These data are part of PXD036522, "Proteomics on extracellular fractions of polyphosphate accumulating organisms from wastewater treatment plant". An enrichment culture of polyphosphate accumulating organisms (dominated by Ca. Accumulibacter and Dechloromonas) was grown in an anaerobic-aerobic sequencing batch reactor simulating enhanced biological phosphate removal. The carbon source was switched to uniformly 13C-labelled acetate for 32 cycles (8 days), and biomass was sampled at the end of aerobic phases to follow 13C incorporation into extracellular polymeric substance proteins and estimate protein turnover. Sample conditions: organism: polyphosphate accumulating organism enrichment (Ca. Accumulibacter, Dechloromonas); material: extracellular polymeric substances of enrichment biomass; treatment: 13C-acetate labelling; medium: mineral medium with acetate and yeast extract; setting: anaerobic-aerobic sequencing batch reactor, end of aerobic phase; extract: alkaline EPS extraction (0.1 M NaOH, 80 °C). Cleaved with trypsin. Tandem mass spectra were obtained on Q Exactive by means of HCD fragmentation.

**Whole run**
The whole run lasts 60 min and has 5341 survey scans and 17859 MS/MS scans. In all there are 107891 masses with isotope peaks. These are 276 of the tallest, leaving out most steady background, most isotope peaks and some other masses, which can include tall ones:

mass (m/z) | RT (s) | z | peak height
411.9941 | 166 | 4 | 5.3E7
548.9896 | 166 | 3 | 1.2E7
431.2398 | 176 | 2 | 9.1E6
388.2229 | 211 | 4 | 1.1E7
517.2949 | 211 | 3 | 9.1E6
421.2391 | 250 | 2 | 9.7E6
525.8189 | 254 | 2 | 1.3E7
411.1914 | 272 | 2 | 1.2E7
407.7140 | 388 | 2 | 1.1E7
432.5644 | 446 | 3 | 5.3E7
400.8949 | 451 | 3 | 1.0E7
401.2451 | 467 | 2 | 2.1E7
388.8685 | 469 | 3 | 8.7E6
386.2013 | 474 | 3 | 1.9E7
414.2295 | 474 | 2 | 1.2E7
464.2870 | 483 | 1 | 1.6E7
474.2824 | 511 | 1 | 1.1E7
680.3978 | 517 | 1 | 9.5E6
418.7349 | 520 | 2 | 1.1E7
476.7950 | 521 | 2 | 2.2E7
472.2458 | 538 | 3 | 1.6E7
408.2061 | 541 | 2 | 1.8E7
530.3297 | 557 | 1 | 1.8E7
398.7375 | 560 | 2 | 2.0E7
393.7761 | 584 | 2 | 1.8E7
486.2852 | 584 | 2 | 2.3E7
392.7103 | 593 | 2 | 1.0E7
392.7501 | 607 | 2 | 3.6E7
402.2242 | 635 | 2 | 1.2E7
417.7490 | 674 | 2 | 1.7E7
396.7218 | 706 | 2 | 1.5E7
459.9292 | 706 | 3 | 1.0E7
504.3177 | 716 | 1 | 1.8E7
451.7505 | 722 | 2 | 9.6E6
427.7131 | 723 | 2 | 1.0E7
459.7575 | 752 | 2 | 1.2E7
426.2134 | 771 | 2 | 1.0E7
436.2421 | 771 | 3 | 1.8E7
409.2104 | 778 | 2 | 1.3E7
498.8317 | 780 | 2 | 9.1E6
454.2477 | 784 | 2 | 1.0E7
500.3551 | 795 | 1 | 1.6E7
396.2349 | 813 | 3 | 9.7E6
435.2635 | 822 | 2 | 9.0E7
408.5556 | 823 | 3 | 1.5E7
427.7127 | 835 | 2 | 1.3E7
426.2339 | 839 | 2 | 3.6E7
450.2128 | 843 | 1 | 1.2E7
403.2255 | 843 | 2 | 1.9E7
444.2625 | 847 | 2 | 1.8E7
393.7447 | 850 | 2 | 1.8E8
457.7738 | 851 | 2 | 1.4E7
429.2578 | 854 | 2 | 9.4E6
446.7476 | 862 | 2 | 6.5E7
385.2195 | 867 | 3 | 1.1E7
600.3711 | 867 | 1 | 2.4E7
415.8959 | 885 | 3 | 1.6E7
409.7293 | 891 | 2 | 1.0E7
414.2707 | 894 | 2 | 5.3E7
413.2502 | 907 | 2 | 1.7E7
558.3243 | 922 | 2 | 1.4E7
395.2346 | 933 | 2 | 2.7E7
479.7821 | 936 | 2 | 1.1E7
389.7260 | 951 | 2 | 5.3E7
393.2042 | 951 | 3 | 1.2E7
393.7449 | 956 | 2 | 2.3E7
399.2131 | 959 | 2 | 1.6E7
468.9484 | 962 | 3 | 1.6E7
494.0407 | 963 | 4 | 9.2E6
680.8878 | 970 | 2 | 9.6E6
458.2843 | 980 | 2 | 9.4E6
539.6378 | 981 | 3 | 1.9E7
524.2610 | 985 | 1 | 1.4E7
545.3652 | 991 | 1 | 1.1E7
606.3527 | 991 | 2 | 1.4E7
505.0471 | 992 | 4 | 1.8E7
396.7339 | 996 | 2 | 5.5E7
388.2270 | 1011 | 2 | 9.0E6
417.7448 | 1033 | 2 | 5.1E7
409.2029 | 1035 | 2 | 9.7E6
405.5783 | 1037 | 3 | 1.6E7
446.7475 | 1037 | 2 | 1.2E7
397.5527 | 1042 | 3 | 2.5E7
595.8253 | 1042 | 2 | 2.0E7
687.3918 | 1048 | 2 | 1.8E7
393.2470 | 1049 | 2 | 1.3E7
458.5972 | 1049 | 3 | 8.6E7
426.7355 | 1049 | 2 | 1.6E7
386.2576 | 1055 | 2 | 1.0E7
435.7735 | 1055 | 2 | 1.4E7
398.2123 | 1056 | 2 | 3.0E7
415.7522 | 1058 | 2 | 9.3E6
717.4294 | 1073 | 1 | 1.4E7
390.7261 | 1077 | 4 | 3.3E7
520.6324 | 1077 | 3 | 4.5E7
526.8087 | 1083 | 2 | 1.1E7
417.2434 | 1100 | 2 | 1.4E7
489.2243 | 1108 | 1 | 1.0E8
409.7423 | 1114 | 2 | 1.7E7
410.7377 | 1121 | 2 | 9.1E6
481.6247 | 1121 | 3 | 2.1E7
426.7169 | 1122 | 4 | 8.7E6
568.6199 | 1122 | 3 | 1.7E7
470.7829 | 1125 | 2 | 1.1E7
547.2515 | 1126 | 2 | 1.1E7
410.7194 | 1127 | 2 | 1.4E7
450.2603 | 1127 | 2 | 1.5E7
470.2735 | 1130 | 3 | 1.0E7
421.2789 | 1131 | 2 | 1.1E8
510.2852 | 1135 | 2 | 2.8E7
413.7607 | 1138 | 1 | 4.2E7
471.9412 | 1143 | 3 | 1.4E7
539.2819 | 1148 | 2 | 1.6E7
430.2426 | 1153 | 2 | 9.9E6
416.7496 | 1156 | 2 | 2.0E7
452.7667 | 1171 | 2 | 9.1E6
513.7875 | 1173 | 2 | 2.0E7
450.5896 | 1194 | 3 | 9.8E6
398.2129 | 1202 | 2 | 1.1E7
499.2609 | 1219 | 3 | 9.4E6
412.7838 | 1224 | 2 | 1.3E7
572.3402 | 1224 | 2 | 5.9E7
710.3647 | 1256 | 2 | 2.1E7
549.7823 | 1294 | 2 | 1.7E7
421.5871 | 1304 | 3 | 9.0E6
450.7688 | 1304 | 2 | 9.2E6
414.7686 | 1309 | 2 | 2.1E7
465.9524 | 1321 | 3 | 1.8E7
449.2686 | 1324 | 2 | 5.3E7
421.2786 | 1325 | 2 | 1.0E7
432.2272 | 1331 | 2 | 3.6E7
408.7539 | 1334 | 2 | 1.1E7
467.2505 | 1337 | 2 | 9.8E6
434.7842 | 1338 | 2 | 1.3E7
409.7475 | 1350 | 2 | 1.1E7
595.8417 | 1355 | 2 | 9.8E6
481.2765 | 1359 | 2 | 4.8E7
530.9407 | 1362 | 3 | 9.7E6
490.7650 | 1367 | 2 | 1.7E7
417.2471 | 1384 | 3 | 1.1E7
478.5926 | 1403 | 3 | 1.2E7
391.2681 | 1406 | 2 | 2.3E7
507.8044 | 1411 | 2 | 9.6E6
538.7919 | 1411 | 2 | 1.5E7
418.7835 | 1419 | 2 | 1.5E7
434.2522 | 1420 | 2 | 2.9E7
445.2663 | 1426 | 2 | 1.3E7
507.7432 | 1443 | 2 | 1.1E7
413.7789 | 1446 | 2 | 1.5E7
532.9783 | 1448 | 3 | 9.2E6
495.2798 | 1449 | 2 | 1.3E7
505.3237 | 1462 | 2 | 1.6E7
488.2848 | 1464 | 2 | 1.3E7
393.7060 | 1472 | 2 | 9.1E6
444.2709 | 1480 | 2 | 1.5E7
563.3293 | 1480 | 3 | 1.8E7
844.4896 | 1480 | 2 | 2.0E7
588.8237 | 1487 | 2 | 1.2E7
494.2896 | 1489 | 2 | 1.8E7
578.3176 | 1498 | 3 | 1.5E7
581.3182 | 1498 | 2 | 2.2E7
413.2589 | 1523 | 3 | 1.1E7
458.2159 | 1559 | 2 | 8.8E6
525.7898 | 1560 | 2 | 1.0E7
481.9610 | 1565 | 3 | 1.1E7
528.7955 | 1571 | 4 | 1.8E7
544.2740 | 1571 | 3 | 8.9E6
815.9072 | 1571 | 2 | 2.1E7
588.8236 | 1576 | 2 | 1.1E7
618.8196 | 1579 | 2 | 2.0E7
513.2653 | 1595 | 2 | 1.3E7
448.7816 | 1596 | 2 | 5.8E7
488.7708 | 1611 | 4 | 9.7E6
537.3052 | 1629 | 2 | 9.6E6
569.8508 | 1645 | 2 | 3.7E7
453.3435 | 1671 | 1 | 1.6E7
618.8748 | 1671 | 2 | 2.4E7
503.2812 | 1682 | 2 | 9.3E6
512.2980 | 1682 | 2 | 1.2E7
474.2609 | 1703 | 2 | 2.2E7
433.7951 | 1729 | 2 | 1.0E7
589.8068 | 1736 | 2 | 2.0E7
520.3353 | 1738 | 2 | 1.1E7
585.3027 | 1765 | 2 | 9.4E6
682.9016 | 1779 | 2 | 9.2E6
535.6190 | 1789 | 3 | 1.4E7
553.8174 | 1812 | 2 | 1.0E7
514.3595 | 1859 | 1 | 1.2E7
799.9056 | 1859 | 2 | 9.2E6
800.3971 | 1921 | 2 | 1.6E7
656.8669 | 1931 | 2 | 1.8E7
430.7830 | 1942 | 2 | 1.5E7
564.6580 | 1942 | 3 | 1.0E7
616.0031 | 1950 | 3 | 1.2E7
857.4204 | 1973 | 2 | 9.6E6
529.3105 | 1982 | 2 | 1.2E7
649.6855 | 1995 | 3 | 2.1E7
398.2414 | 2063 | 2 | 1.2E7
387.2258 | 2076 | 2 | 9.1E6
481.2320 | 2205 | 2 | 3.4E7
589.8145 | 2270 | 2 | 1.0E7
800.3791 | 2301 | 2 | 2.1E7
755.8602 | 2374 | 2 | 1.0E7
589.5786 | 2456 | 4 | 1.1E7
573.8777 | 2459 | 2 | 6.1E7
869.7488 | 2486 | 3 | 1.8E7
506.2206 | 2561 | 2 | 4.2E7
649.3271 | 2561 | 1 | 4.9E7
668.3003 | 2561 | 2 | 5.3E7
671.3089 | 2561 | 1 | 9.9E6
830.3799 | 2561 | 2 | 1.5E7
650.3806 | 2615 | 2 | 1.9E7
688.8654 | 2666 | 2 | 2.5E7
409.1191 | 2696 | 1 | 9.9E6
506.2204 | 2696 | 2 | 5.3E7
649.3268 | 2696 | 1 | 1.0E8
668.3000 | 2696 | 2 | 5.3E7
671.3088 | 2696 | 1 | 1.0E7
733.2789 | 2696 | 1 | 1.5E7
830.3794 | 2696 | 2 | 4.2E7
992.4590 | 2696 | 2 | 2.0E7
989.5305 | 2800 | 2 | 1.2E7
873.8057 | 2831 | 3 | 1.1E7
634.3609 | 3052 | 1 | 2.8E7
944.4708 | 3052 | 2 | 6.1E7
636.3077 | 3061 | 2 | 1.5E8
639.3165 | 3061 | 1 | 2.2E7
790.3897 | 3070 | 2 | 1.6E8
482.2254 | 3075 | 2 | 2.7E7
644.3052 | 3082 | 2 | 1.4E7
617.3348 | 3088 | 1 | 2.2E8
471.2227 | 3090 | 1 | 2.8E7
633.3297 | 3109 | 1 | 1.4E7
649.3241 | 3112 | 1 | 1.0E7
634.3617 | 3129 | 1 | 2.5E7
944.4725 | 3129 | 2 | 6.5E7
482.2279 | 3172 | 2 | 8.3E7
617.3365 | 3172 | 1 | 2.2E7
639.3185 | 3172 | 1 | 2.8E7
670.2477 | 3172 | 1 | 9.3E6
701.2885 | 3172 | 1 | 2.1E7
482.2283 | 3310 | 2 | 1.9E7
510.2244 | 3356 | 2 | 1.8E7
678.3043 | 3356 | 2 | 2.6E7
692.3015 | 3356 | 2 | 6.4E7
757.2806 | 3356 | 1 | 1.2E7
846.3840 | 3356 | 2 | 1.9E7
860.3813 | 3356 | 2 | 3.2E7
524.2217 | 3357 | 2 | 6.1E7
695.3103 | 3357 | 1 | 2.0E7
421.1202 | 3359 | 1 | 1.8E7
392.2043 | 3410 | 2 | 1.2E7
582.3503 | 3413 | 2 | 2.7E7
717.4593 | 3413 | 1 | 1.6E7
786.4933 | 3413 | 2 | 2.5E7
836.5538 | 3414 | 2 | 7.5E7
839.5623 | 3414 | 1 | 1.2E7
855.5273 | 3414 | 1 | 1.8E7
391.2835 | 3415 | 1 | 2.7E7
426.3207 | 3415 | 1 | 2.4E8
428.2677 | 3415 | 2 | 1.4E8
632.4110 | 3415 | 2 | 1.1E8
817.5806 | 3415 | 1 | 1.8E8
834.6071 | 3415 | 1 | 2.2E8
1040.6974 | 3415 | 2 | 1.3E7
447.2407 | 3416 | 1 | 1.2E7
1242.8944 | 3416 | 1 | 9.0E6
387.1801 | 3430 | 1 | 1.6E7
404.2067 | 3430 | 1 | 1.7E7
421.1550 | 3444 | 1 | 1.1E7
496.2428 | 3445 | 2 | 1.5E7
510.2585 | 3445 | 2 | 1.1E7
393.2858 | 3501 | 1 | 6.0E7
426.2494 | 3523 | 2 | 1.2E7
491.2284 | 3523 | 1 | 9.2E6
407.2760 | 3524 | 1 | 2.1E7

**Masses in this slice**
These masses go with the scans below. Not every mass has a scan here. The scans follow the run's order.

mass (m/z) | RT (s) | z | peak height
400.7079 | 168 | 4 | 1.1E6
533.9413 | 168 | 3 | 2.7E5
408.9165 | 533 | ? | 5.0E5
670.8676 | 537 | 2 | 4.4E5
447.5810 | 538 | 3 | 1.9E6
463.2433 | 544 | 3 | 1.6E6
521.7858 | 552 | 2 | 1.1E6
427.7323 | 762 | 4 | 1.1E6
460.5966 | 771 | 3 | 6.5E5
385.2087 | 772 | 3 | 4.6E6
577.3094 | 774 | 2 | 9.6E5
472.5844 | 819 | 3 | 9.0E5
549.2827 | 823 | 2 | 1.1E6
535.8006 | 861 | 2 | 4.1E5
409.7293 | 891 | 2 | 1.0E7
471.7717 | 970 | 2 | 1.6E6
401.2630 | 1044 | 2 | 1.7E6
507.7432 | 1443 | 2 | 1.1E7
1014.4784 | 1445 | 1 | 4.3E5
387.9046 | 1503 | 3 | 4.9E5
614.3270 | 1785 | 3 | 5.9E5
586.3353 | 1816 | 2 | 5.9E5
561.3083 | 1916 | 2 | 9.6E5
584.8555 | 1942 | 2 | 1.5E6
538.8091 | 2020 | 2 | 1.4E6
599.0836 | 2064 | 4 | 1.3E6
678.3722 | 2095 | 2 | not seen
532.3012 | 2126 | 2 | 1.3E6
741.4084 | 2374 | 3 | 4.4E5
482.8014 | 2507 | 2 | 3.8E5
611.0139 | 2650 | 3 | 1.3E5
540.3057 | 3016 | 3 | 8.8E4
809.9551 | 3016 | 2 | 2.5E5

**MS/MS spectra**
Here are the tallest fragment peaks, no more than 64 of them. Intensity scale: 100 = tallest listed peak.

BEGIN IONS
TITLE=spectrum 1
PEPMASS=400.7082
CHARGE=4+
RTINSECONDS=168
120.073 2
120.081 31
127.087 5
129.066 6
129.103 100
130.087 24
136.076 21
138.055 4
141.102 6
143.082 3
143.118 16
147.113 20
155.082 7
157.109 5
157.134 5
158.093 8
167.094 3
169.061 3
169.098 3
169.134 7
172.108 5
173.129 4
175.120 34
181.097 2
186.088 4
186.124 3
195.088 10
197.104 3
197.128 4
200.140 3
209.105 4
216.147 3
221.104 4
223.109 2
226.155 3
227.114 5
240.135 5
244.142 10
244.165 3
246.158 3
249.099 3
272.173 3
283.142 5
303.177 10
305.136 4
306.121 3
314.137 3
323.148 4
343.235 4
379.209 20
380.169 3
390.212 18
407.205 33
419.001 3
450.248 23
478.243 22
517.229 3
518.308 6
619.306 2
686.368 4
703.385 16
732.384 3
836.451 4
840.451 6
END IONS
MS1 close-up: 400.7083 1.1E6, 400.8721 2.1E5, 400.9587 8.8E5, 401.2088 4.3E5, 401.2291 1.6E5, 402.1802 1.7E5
Interpretation: RSYAPGQHGQKSGAR
Confidence: 99%
Assignments: 175.120 y1, 407.205 b3, 450.248 a4, 478.243 b4, 136.076 imm(Y), 379.209 a3, 390.212 y4, 703.385 y7, 244.142 b2, 303.177 y3, 158.093 y1-NH3, 840.451 y8, 518.308 y5, 157.109 y1-H2O, 283.142 int(PGQ), 227.114 b2-NH3, 686.368 y7-NH3, 323.148 int(GQH), 380.169 int(GQHG), 246.158 y2, 216.147 a2

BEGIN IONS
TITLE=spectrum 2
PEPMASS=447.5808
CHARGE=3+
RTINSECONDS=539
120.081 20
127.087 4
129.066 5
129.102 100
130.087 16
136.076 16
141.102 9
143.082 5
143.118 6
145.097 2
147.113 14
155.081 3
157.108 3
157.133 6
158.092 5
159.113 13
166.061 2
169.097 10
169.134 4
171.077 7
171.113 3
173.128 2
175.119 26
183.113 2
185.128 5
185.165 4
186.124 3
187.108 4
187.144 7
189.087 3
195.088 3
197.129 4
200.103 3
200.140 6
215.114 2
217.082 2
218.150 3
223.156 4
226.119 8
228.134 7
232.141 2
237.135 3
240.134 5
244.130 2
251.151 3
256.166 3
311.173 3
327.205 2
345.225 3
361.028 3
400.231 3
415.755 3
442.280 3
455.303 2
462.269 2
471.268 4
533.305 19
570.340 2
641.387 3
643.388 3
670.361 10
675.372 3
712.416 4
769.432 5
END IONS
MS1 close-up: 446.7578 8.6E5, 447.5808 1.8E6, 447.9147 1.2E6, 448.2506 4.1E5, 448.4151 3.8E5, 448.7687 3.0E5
Interpretation: TDKGGIVHSTIGR
Confidence: 99%
Assignments: 175.119 y1, 533.305 y5, 670.361 y6, 158.092 y1-NH3, 769.432 y7, 189.087 a2, 157.108 y1-H2O, 345.225 y3, 215.114 y2-NH3, 232.141 y2, 217.082 b2

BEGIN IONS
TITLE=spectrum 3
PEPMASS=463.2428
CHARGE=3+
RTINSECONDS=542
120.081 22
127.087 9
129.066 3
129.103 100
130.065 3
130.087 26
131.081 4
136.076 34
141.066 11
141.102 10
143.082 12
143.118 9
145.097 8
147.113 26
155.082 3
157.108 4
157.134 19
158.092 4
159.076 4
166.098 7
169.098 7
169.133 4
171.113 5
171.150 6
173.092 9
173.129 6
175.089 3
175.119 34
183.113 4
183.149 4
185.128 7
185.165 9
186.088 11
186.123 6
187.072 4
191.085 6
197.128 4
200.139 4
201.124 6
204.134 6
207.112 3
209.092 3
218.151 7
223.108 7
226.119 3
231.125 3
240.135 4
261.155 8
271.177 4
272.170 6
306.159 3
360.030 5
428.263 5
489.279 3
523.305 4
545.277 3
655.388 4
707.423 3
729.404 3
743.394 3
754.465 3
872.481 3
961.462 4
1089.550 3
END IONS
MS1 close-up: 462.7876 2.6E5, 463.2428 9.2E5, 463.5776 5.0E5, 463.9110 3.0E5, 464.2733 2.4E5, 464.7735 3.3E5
Interpretation: GGAISMYRYKGGK
Confidence: 90%
Assignments: 129.103 y1-H2O, 136.076 imm(Y), 147.113 y1, 130.087 y1-NH3, 186.088 b3, 261.155 y3, 204.134 y2, 186.123 y2-H2O, 158.092 a3, 131.081 y3++, 545.277 y9++, 1089.550 y9

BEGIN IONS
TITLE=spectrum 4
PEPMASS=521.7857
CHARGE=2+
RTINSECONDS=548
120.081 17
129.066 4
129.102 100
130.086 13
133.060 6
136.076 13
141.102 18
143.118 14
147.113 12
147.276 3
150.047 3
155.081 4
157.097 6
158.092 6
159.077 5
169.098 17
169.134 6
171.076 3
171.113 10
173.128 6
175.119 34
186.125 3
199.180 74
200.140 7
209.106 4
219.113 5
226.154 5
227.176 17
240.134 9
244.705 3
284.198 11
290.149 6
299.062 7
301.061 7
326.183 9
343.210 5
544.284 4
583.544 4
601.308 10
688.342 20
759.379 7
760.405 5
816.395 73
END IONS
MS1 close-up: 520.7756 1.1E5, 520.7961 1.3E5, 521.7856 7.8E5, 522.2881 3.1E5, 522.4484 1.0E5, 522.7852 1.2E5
Interpretation: LIGASGSNPAR
Confidence: 99%
Assignments: 199.180 a2, 816.395 y9, 175.119 y1, 688.342 y7, 141.102 int(PA-CO), 169.098 int(PA), 227.176 b2, 143.118 int(IG-CO), 284.198 b3, 171.113 int(IG), 601.308 y6, 326.183 y3-NH3, 759.379 y8, 158.092 y1-NH3, 343.210 y3, 159.077 int(AS), 129.066 int(GA), 544.284 y5

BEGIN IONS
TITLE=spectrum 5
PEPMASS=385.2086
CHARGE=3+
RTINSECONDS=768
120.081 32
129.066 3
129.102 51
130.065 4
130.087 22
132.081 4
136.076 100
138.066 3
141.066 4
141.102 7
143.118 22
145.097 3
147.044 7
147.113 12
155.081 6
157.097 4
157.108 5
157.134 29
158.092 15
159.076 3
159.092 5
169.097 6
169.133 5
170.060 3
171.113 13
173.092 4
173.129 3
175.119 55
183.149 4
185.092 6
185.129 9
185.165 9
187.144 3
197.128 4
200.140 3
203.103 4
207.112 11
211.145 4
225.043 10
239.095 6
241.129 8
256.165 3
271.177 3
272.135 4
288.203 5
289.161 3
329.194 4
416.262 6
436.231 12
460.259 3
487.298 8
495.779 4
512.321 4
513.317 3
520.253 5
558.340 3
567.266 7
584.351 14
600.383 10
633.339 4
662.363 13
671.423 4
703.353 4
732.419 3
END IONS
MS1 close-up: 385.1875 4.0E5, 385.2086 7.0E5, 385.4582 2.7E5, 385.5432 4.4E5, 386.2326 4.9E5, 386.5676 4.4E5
Interpretation: YATRPGGYLR
Confidence: 90%
Assignments: 136.076 imm(Y), 175.119 y1, 158.092 y1-NH3, 662.363 y6, 207.112 a2, 288.203 y2, 157.108 y1-H2O, 329.194 int(ATR), 703.353 b7, 495.779 y9++, 271.177 y2-NH3, 460.259 y8++

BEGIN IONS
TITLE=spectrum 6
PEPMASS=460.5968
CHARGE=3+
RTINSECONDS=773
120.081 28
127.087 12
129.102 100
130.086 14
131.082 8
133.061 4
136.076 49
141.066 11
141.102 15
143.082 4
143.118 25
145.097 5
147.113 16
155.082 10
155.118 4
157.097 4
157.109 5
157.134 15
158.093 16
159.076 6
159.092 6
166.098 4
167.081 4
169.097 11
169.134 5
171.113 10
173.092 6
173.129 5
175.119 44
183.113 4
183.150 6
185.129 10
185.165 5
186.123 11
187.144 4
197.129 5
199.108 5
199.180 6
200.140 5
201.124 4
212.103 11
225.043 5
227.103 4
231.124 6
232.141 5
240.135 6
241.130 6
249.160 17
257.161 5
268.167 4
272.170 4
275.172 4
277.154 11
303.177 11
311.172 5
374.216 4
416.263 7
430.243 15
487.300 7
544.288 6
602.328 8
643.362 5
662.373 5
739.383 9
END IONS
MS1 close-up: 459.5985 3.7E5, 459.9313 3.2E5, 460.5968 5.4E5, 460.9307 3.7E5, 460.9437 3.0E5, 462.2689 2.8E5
Interpretation: no confident match

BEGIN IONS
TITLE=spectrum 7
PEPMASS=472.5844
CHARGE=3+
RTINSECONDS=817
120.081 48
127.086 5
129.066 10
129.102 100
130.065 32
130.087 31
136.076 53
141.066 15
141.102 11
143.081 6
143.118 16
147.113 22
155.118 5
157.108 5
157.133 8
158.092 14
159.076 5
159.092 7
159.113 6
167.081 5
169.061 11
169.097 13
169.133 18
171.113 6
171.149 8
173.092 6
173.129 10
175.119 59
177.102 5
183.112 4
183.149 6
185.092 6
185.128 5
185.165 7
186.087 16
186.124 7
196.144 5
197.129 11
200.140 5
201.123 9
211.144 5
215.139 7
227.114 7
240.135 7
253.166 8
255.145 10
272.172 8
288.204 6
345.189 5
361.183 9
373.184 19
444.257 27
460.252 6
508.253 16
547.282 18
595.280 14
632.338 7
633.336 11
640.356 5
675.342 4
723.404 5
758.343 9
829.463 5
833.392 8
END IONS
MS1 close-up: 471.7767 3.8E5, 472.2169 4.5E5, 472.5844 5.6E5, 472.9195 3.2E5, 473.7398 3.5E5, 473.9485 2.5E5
Interpretation: LSRPWTQSTSPR
Confidence: 99%
Assignments: 175.119 y1, 547.282 y5, 158.092 y1-NH3, 255.145 y2-NH3, 173.129 a2, 201.123 b2, 272.172 y2, 159.092 imm(W), 460.252 y4, 157.108 y1-H2O, 640.356 b5, 675.342 y6, 183.112 b2-H2O

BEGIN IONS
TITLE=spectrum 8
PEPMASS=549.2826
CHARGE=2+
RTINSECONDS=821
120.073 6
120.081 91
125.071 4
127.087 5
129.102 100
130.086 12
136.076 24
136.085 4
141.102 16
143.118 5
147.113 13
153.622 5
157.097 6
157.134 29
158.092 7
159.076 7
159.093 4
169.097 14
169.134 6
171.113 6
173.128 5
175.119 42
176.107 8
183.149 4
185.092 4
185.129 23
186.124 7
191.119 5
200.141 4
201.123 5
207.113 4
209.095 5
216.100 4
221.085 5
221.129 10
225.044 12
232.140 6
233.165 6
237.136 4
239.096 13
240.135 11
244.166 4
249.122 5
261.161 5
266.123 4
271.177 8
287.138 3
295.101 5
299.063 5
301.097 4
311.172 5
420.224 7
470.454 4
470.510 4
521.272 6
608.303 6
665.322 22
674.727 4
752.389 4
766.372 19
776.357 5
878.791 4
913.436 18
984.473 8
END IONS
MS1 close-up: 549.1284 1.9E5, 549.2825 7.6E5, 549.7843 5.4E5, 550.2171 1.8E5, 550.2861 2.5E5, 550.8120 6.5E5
Interpretation: IAFTGSTSTGR
Confidence: 99%
Assignments: 120.081 imm(F), 175.119 y1, 157.134 a2, 185.129 b2, 665.322 y7, 766.372 y8, 913.436 y9, 984.473 y10, 420.224 y4, 158.092 y1-NH3, 608.303 y6, 521.272 y5, 232.140 y2

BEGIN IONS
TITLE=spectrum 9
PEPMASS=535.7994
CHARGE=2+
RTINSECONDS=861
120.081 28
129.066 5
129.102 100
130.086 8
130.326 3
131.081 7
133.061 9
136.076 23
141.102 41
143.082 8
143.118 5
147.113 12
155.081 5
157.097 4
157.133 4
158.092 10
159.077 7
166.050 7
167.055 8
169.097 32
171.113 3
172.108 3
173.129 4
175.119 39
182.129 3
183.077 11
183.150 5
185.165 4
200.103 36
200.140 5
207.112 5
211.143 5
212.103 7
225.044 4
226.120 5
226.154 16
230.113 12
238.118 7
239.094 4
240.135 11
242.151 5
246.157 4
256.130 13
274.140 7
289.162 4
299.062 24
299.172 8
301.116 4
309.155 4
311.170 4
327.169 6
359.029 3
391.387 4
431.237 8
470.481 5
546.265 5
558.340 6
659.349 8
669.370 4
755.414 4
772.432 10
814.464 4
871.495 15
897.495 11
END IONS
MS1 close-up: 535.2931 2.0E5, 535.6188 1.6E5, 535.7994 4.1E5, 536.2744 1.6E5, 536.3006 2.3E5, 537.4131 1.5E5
Interpretation: AQVLLDQGAR
Confidence: 99%
Assignments: 175.119 y1, 200.103 b2, 871.495 y8, 183.077 b2-NH3, 772.432 y7, 158.092 y1-NH3, 659.349 y6, 299.172 b3, 431.237 y4, 546.265 y5, 246.157 y2, 301.116 int(DQG), 172.108 a2

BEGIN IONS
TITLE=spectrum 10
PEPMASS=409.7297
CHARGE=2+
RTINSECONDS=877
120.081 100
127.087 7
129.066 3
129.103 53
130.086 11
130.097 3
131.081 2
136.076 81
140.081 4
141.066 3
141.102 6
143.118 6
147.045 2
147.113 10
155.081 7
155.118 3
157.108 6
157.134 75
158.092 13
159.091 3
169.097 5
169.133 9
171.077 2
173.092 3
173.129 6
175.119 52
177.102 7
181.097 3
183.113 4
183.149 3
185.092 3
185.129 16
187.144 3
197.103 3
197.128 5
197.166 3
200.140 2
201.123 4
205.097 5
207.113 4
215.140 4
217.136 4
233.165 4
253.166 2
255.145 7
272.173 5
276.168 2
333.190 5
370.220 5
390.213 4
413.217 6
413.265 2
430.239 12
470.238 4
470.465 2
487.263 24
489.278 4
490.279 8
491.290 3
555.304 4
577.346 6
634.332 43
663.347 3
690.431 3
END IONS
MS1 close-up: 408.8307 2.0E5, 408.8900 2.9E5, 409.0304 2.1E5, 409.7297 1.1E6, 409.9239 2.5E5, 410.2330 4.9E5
Interpretation: AIFGPGTR
Confidence: 99%
Assignments: 120.081 imm(F), 157.134 a2, 175.119 y1, 634.332 y6, 487.263 y5, 185.129 b2, 158.092 y1-NH3, 430.239 y4, 127.087 int(GP-CO), 177.102 int(FG-CO), 155.081 int(GP), 413.217 y4-NH3, 157.108 y1-H2O, 333.190 y3, 205.097 int(FG), 470.238 y5-NH3, 207.113 y4-NH3++, 276.168 y2

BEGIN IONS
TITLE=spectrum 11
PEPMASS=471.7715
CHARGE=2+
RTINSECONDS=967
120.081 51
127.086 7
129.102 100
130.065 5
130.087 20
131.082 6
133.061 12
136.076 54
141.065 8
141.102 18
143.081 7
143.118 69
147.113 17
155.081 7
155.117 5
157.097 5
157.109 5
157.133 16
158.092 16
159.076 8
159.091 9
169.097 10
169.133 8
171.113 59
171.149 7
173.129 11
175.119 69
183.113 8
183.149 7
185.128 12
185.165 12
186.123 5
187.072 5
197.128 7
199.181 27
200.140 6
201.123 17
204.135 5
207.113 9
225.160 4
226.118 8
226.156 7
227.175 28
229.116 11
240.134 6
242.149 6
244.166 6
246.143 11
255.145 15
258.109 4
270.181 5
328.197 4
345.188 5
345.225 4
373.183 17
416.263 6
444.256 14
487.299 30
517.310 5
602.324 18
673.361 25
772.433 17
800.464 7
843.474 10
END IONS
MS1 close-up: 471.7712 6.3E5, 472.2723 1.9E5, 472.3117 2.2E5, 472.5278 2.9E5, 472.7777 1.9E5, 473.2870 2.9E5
Interpretation: VAVADAAGLR
Confidence: 99%
Assignments: 143.118 a2, 175.119 y1, 171.113 b2, 487.299 y5, 673.361 y7, 602.324 y6, 772.433 y8, 158.092 y1-NH3, 843.474 y9, 416.263 y4, 242.149 int(AVA), 157.109 y1-H2O, 270.181 b3, 345.225 y3, 258.109 int(ADA), 328.197 y3-NH3

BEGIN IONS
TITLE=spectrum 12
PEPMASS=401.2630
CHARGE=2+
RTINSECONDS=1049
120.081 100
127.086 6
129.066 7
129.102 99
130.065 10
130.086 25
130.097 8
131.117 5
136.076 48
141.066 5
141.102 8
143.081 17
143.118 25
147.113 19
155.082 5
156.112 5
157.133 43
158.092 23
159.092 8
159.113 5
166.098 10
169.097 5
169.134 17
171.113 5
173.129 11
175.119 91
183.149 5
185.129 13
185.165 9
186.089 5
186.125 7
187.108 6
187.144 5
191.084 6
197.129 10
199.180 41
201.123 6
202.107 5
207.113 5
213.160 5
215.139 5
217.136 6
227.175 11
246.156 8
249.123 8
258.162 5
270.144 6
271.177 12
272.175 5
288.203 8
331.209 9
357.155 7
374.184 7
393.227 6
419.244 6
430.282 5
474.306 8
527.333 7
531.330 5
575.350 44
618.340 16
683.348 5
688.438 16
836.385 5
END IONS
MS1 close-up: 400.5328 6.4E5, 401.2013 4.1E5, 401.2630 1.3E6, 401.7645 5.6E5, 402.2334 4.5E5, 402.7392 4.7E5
Interpretation: IITVSLR
Confidence: 75%
Assignments: 175.119 y1, 575.350 y5, 199.180 a2, 158.092 y1-NH3, 688.438 y6, 271.177 y2-NH3, 227.175 b2, 474.306 y4, 288.203 y2

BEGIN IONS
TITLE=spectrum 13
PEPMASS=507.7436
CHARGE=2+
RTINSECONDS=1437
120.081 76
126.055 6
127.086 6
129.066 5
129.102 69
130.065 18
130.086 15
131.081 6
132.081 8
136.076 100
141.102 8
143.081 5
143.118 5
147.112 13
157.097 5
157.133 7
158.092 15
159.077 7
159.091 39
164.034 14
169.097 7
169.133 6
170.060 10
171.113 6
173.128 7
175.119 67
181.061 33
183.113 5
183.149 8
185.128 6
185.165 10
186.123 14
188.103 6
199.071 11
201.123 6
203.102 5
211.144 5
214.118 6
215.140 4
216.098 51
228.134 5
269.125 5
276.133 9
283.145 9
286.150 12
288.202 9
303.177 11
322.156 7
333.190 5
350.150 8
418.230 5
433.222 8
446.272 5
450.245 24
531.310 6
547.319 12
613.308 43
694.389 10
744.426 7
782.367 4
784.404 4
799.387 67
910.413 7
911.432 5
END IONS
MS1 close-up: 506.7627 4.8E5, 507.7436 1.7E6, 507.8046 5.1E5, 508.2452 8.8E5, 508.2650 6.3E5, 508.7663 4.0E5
Interpretation: SQWYFQR
Confidence: 99%
Assignments: 136.076 imm(Y), 120.081 imm(F), 799.387 y5, 175.119 y1, 216.098 b2, 613.308 y4, 159.091 imm(W), 450.245 y3, 158.092 y1-NH3, 286.150 y2-NH3, 199.071 b2-NH3, 303.177 y2, 276.133 int(FQ), 433.222 y3-NH3, 350.150 int(WY), 910.413 y6-NH3, 322.156 int(WY-CO), 188.103 a2, 782.367 y5-NH3

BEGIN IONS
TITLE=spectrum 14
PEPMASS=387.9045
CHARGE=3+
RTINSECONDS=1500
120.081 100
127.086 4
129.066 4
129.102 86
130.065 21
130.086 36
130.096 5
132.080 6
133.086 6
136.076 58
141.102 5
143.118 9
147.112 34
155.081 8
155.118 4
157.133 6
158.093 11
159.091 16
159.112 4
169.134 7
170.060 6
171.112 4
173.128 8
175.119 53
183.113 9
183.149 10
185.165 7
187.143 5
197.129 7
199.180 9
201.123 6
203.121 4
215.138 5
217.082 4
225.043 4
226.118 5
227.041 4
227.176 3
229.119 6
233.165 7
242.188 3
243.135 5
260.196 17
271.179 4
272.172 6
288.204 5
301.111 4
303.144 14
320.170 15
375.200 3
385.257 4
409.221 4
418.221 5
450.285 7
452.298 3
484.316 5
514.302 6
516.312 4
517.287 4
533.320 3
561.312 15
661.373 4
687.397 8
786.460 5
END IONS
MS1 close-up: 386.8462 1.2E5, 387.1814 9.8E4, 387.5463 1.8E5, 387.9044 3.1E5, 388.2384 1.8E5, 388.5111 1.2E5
Interpretation: YRLQVELLK
Confidence: 85%
Assignments: 129.102 y1-H2O, 136.076 imm(Y), 130.086 y1-NH3, 147.112 y1, 260.196 y2, 561.312 b4, 320.170 b2, 303.144 b2-NH3, 187.143 y3++, 484.316 y4-H2O, 533.320 a4, 242.188 y2-H2O

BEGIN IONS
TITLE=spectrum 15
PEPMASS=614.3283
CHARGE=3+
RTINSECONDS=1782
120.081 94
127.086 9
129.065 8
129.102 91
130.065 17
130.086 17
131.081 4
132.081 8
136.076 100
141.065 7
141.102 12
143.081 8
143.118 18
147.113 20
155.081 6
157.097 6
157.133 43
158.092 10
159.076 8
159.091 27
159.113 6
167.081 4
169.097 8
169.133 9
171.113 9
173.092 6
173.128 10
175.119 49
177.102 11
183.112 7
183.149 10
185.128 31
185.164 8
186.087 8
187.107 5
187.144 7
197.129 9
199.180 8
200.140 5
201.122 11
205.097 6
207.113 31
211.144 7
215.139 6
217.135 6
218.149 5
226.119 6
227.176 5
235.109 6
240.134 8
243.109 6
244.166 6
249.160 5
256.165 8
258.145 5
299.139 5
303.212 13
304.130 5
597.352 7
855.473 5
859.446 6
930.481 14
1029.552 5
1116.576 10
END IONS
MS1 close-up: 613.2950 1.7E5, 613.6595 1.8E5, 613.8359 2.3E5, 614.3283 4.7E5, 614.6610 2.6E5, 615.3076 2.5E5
Interpretation: ALAAGGQGVSVAFDLATHR
Confidence: 99%
Assignments: 120.081 imm(F), 175.119 y1, 157.133 a2, 185.128 b2, 207.113 y3++, 930.481 y8, 1116.576 y10, 158.092 y1-NH3, 256.165 b3, 186.087 int(AGG), 240.134 int(SVA-H2O), 597.352 y5, 859.446 y7, 243.109 int(GGQ), 1029.552 y9, 258.145 int(SVA)

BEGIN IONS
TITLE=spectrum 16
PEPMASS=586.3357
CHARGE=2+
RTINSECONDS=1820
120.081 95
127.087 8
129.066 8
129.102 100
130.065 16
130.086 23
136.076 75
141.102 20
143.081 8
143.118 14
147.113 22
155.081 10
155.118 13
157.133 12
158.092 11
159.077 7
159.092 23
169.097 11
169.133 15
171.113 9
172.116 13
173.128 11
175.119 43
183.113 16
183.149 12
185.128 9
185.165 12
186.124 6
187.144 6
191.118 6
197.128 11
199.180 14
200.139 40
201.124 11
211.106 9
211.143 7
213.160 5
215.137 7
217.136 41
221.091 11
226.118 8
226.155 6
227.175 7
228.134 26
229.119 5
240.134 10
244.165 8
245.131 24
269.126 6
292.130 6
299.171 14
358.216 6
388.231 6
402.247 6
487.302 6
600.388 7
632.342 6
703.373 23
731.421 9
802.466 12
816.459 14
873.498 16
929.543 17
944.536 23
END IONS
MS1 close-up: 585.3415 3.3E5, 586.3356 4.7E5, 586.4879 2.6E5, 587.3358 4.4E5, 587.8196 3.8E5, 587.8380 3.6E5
Interpretation: NLAAAMLVGGVR
Confidence: 99%
Assignments: 175.119 y1, 200.139 a2, 228.134 b2, 944.536 y10, 873.498 y9, 299.171 b3, 802.466 y8, 158.092 y1-NH3, 731.421 y7, 211.106 b2-NH3, 600.388 y6, 388.231 y4, 487.302 y5

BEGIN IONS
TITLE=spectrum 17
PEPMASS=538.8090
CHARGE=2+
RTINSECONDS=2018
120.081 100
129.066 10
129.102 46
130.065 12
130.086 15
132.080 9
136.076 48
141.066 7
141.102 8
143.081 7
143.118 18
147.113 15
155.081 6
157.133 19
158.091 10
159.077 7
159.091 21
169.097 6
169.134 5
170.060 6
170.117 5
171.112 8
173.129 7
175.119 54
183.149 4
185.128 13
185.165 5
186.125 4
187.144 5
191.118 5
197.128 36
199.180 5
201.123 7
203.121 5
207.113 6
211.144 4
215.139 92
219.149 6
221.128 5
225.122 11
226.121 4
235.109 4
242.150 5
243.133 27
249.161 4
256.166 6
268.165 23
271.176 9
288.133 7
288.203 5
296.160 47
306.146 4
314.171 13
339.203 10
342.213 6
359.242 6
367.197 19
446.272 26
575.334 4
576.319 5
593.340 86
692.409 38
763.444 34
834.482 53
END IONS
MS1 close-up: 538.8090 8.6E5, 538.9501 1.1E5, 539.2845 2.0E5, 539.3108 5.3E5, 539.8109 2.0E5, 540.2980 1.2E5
Interpretation: ELAAVFSALR
Confidence: 99%
Assignments: 120.081 imm(F), 215.139 a2, 593.340 y5, 175.119 y1, 834.482 y8, 296.160 b3-H2O, 692.409 y6, 763.444 y7, 243.133 b2, 446.272 y4, 367.197 b4-H2O, 157.133 int(LA-CO), 143.118 int(AV-CO), 314.171 b3, 185.128 int(LA), 225.122 b2-H2O, 158.091 y1-NH3, 271.176 y2-NH3, 171.112 int(AV), 143.081 int(AA), 141.066 int(SA-H2O), 288.133 int(FSA-H2O), 159.077 int(SA), 359.242 y3, 256.166 int(LAA), 207.113 int(FS-CO), 342.213 y3-NH3, 576.319 y5-NH3, 242.150 int(AAV), 288.203 y2, 306.146 int(FSA), 235.109 int(FS), 575.334 y5-H2O

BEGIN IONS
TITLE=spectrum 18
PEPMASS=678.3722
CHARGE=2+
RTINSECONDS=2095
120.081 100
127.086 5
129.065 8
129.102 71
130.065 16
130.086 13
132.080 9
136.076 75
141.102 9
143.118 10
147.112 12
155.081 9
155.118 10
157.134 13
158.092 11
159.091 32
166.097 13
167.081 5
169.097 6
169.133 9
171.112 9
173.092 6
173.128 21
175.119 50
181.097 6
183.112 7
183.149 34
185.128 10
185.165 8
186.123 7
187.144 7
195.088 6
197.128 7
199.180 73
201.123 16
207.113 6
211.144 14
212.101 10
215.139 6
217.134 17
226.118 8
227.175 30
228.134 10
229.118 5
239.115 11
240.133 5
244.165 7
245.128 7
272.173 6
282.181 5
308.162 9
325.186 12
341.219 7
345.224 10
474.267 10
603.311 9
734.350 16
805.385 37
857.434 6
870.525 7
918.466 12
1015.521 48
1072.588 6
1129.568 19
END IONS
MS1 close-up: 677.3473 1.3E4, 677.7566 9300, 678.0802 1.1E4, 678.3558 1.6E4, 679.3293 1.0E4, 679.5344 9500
Interpretation: LINPIAMEEGLR
Confidence: 99%
Assignments: 199.180 a2, 175.119 y1, 1015.521 y9, 805.385 y7, 227.175 b2, 1129.568 y10, 734.350 y6, 325.186 int(INP), 918.466 y8, 158.092 y1-NH3, 474.267 y4, 345.224 y3, 603.311 y5, 341.219 b3, 282.181 int(PIA)

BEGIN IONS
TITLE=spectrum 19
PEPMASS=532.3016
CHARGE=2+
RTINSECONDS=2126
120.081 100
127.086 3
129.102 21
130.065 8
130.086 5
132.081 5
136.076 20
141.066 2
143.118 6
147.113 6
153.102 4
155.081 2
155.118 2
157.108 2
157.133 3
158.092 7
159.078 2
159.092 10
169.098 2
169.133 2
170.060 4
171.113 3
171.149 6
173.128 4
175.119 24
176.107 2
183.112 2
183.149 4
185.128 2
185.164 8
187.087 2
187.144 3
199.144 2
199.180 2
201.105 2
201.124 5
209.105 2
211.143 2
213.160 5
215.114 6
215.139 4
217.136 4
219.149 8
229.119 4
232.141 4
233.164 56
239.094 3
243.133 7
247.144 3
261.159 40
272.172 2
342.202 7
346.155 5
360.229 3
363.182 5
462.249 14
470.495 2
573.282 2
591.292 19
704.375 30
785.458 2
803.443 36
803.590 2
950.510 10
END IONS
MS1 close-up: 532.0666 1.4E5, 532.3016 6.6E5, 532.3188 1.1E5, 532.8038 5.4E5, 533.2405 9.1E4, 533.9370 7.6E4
Interpretation: IFVLEVMGR
Confidence: 99%
Assignments: 120.081 imm(F), 233.164 a2, 261.159 b2, 803.443 y7, 704.375 y6, 175.119 y1, 591.292 y5, 462.249 y4, 950.510 y8, 185.164 int(VL-CO), 219.149 int(FV-CO), 342.202 int(VLE), 158.092 y1-NH3, 243.133 int(LE), 215.114 y2-NH3, 213.160 int(VL), 363.182 y3, 201.124 int(EV-CO), 346.155 y3-NH3, 229.119 int(EV), 232.141 y2, 215.139 int(LE-CO), 360.229 b3, 247.144 int(FV), 157.108 y1-H2O, 573.282 y5-H2O

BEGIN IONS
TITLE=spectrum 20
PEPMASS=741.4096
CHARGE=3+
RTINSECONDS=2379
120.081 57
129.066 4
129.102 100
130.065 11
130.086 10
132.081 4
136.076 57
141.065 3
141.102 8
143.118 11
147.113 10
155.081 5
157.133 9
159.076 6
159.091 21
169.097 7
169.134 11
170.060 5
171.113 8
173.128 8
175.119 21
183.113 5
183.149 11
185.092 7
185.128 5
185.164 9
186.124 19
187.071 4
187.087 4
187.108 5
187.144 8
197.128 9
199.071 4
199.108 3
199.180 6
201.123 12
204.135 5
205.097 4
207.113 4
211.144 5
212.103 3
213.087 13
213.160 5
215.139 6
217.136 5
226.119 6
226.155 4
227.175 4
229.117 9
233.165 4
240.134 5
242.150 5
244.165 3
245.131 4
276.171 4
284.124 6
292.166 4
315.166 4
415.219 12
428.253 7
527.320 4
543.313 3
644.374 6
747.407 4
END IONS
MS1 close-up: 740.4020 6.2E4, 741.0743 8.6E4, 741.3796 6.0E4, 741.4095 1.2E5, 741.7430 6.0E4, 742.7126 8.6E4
Interpretation: IGKEVIESVYKDIGFKPDAL at M+1
Confidence: 70%
Assignments: 120.081 imm(F), 136.076 imm(Y), 415.219 y4, 143.118 a2, 141.102 b3-H2O++, 171.113 b2, 428.253 b4, 284.124 int(PDA), 185.128 y2-H2O, 747.407 y7, 527.320 b5, 315.166 int(GKE), 543.313 y5

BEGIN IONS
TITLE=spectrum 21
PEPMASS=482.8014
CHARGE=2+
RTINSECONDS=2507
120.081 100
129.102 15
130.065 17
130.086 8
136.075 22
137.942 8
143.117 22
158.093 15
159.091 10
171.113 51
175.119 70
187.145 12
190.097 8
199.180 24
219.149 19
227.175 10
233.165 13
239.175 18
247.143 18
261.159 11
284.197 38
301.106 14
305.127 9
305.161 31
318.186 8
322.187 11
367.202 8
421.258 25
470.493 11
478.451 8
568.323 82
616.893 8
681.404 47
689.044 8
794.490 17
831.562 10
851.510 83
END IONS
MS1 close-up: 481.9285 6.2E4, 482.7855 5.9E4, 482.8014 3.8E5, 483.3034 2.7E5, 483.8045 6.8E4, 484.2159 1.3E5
Interpretation: LVAIFVFR
Confidence: 99%
Assignments: 120.081 imm(F), 851.510 y7, 568.323 y4, 175.119 y1, 171.113 int(VA), 681.404 y5, 284.197 b3, 305.161 y2-NH3, 421.258 y3, 143.117 int(VA-CO), 219.149 int(FV-CO), 247.143 int(FV), 158.093 y1-NH3, 233.165 int(IF-CO), 322.187 y2, 261.159 int(IF)

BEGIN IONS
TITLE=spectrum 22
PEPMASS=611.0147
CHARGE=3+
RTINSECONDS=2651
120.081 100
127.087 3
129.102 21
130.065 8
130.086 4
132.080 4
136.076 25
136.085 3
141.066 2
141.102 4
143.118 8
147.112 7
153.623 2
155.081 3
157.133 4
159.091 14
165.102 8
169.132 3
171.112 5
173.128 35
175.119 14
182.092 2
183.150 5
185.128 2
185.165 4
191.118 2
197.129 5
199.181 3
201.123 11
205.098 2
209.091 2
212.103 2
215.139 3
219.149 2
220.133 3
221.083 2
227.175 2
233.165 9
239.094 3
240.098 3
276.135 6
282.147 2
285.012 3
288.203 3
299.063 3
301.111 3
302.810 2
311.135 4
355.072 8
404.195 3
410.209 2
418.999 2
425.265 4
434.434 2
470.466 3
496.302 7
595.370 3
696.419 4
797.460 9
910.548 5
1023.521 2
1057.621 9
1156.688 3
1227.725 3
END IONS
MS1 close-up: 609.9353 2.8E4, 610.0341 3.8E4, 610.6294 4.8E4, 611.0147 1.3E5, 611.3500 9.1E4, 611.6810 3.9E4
Interpretation: SLFQQAVFLTTVAHLR
Confidence: 99%
Assignments: 120.081 imm(F), 173.128 a2, 175.119 y1, 201.123 b2, 797.460 y7, 1057.621 y9, 143.118 int(AV-CO), 496.302 y4, 276.135 int(FQ), 171.112 int(AV), 910.548 y8, 197.129 int(LT-H2O), 696.419 y6, 425.265 y3, 595.370 y5, 288.203 y2, 215.139 int(LT), 1156.688 y10, 404.195 int(FQQ), 1227.725 y11

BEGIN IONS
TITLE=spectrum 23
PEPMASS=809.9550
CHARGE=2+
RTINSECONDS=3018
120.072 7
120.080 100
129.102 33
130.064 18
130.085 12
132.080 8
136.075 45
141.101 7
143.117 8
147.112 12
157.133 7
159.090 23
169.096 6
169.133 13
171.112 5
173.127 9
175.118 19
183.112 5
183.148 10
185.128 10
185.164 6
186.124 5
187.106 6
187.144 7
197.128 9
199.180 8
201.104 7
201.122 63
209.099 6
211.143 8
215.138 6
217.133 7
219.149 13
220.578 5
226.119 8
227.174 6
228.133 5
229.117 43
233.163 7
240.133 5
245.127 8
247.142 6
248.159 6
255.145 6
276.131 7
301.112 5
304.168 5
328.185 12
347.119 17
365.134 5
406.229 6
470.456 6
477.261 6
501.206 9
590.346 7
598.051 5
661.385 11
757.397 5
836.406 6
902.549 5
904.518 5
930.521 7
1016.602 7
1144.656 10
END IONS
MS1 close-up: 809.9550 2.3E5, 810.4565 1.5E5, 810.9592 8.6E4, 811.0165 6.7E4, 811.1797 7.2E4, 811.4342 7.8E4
Interpretation: DIVFGALELALASATK
Confidence: 99%
Assignments: 120.080 imm(F), 201.122 a2, 229.117 b2, 129.102 y1-H2O, 328.185 b3, 130.085 y1-NH3, 147.112 y1, 661.385 y7, 1144.656 y12, 276.131 int(FGA), 590.346 y6, 1016.602 y10, 406.229 y4, 248.159 y2, 477.261 y5

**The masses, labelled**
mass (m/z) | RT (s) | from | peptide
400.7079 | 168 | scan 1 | RSYAPGQHGQKSGAR
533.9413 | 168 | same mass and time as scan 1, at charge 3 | RSYAPGQHGQKSGAR
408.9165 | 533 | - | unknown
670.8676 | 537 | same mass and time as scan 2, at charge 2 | TDKGGIVHSTIGR
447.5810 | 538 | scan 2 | TDKGGIVHSTIGR
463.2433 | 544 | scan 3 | GGAISMYRYKGGK
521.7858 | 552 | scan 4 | LIGASGSNPAR
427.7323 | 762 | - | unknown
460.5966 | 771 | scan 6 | unknown
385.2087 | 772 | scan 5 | YATRPGGYLR
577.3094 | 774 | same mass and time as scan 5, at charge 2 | YATRPGGYLR
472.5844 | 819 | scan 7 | LSRPWTQSTSPR
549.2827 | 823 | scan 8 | IAFTGSTSTGR
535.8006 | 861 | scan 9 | AQVLLDQGAR
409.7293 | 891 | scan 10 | AIFGPGTR
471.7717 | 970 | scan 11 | VAVADAAGLR
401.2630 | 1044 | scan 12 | IITVSLR (uncertain)
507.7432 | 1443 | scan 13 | SQWYFQR
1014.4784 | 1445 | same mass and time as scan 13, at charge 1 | SQWYFQR
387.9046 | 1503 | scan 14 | YRLQVELLK
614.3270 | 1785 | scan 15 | ALAAGGQGVSVAFDLATHR
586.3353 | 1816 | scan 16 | NLAAAMLVGGVR
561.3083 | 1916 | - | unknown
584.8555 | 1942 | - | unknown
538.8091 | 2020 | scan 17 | ELAAVFSALR
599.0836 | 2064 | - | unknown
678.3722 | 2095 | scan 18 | LINPIAMEEGLR
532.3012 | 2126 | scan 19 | IFVLEVMGR
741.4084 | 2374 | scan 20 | IGKEVIESVYKDIGFKPDAL at M+1 (uncertain)
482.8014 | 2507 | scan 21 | LVAIFVFR
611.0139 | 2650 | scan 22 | SLFQQAVFLTTVAHLR
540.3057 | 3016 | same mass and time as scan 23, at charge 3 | DIVFGALELALASATK
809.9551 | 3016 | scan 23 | DIVFGALELALASATK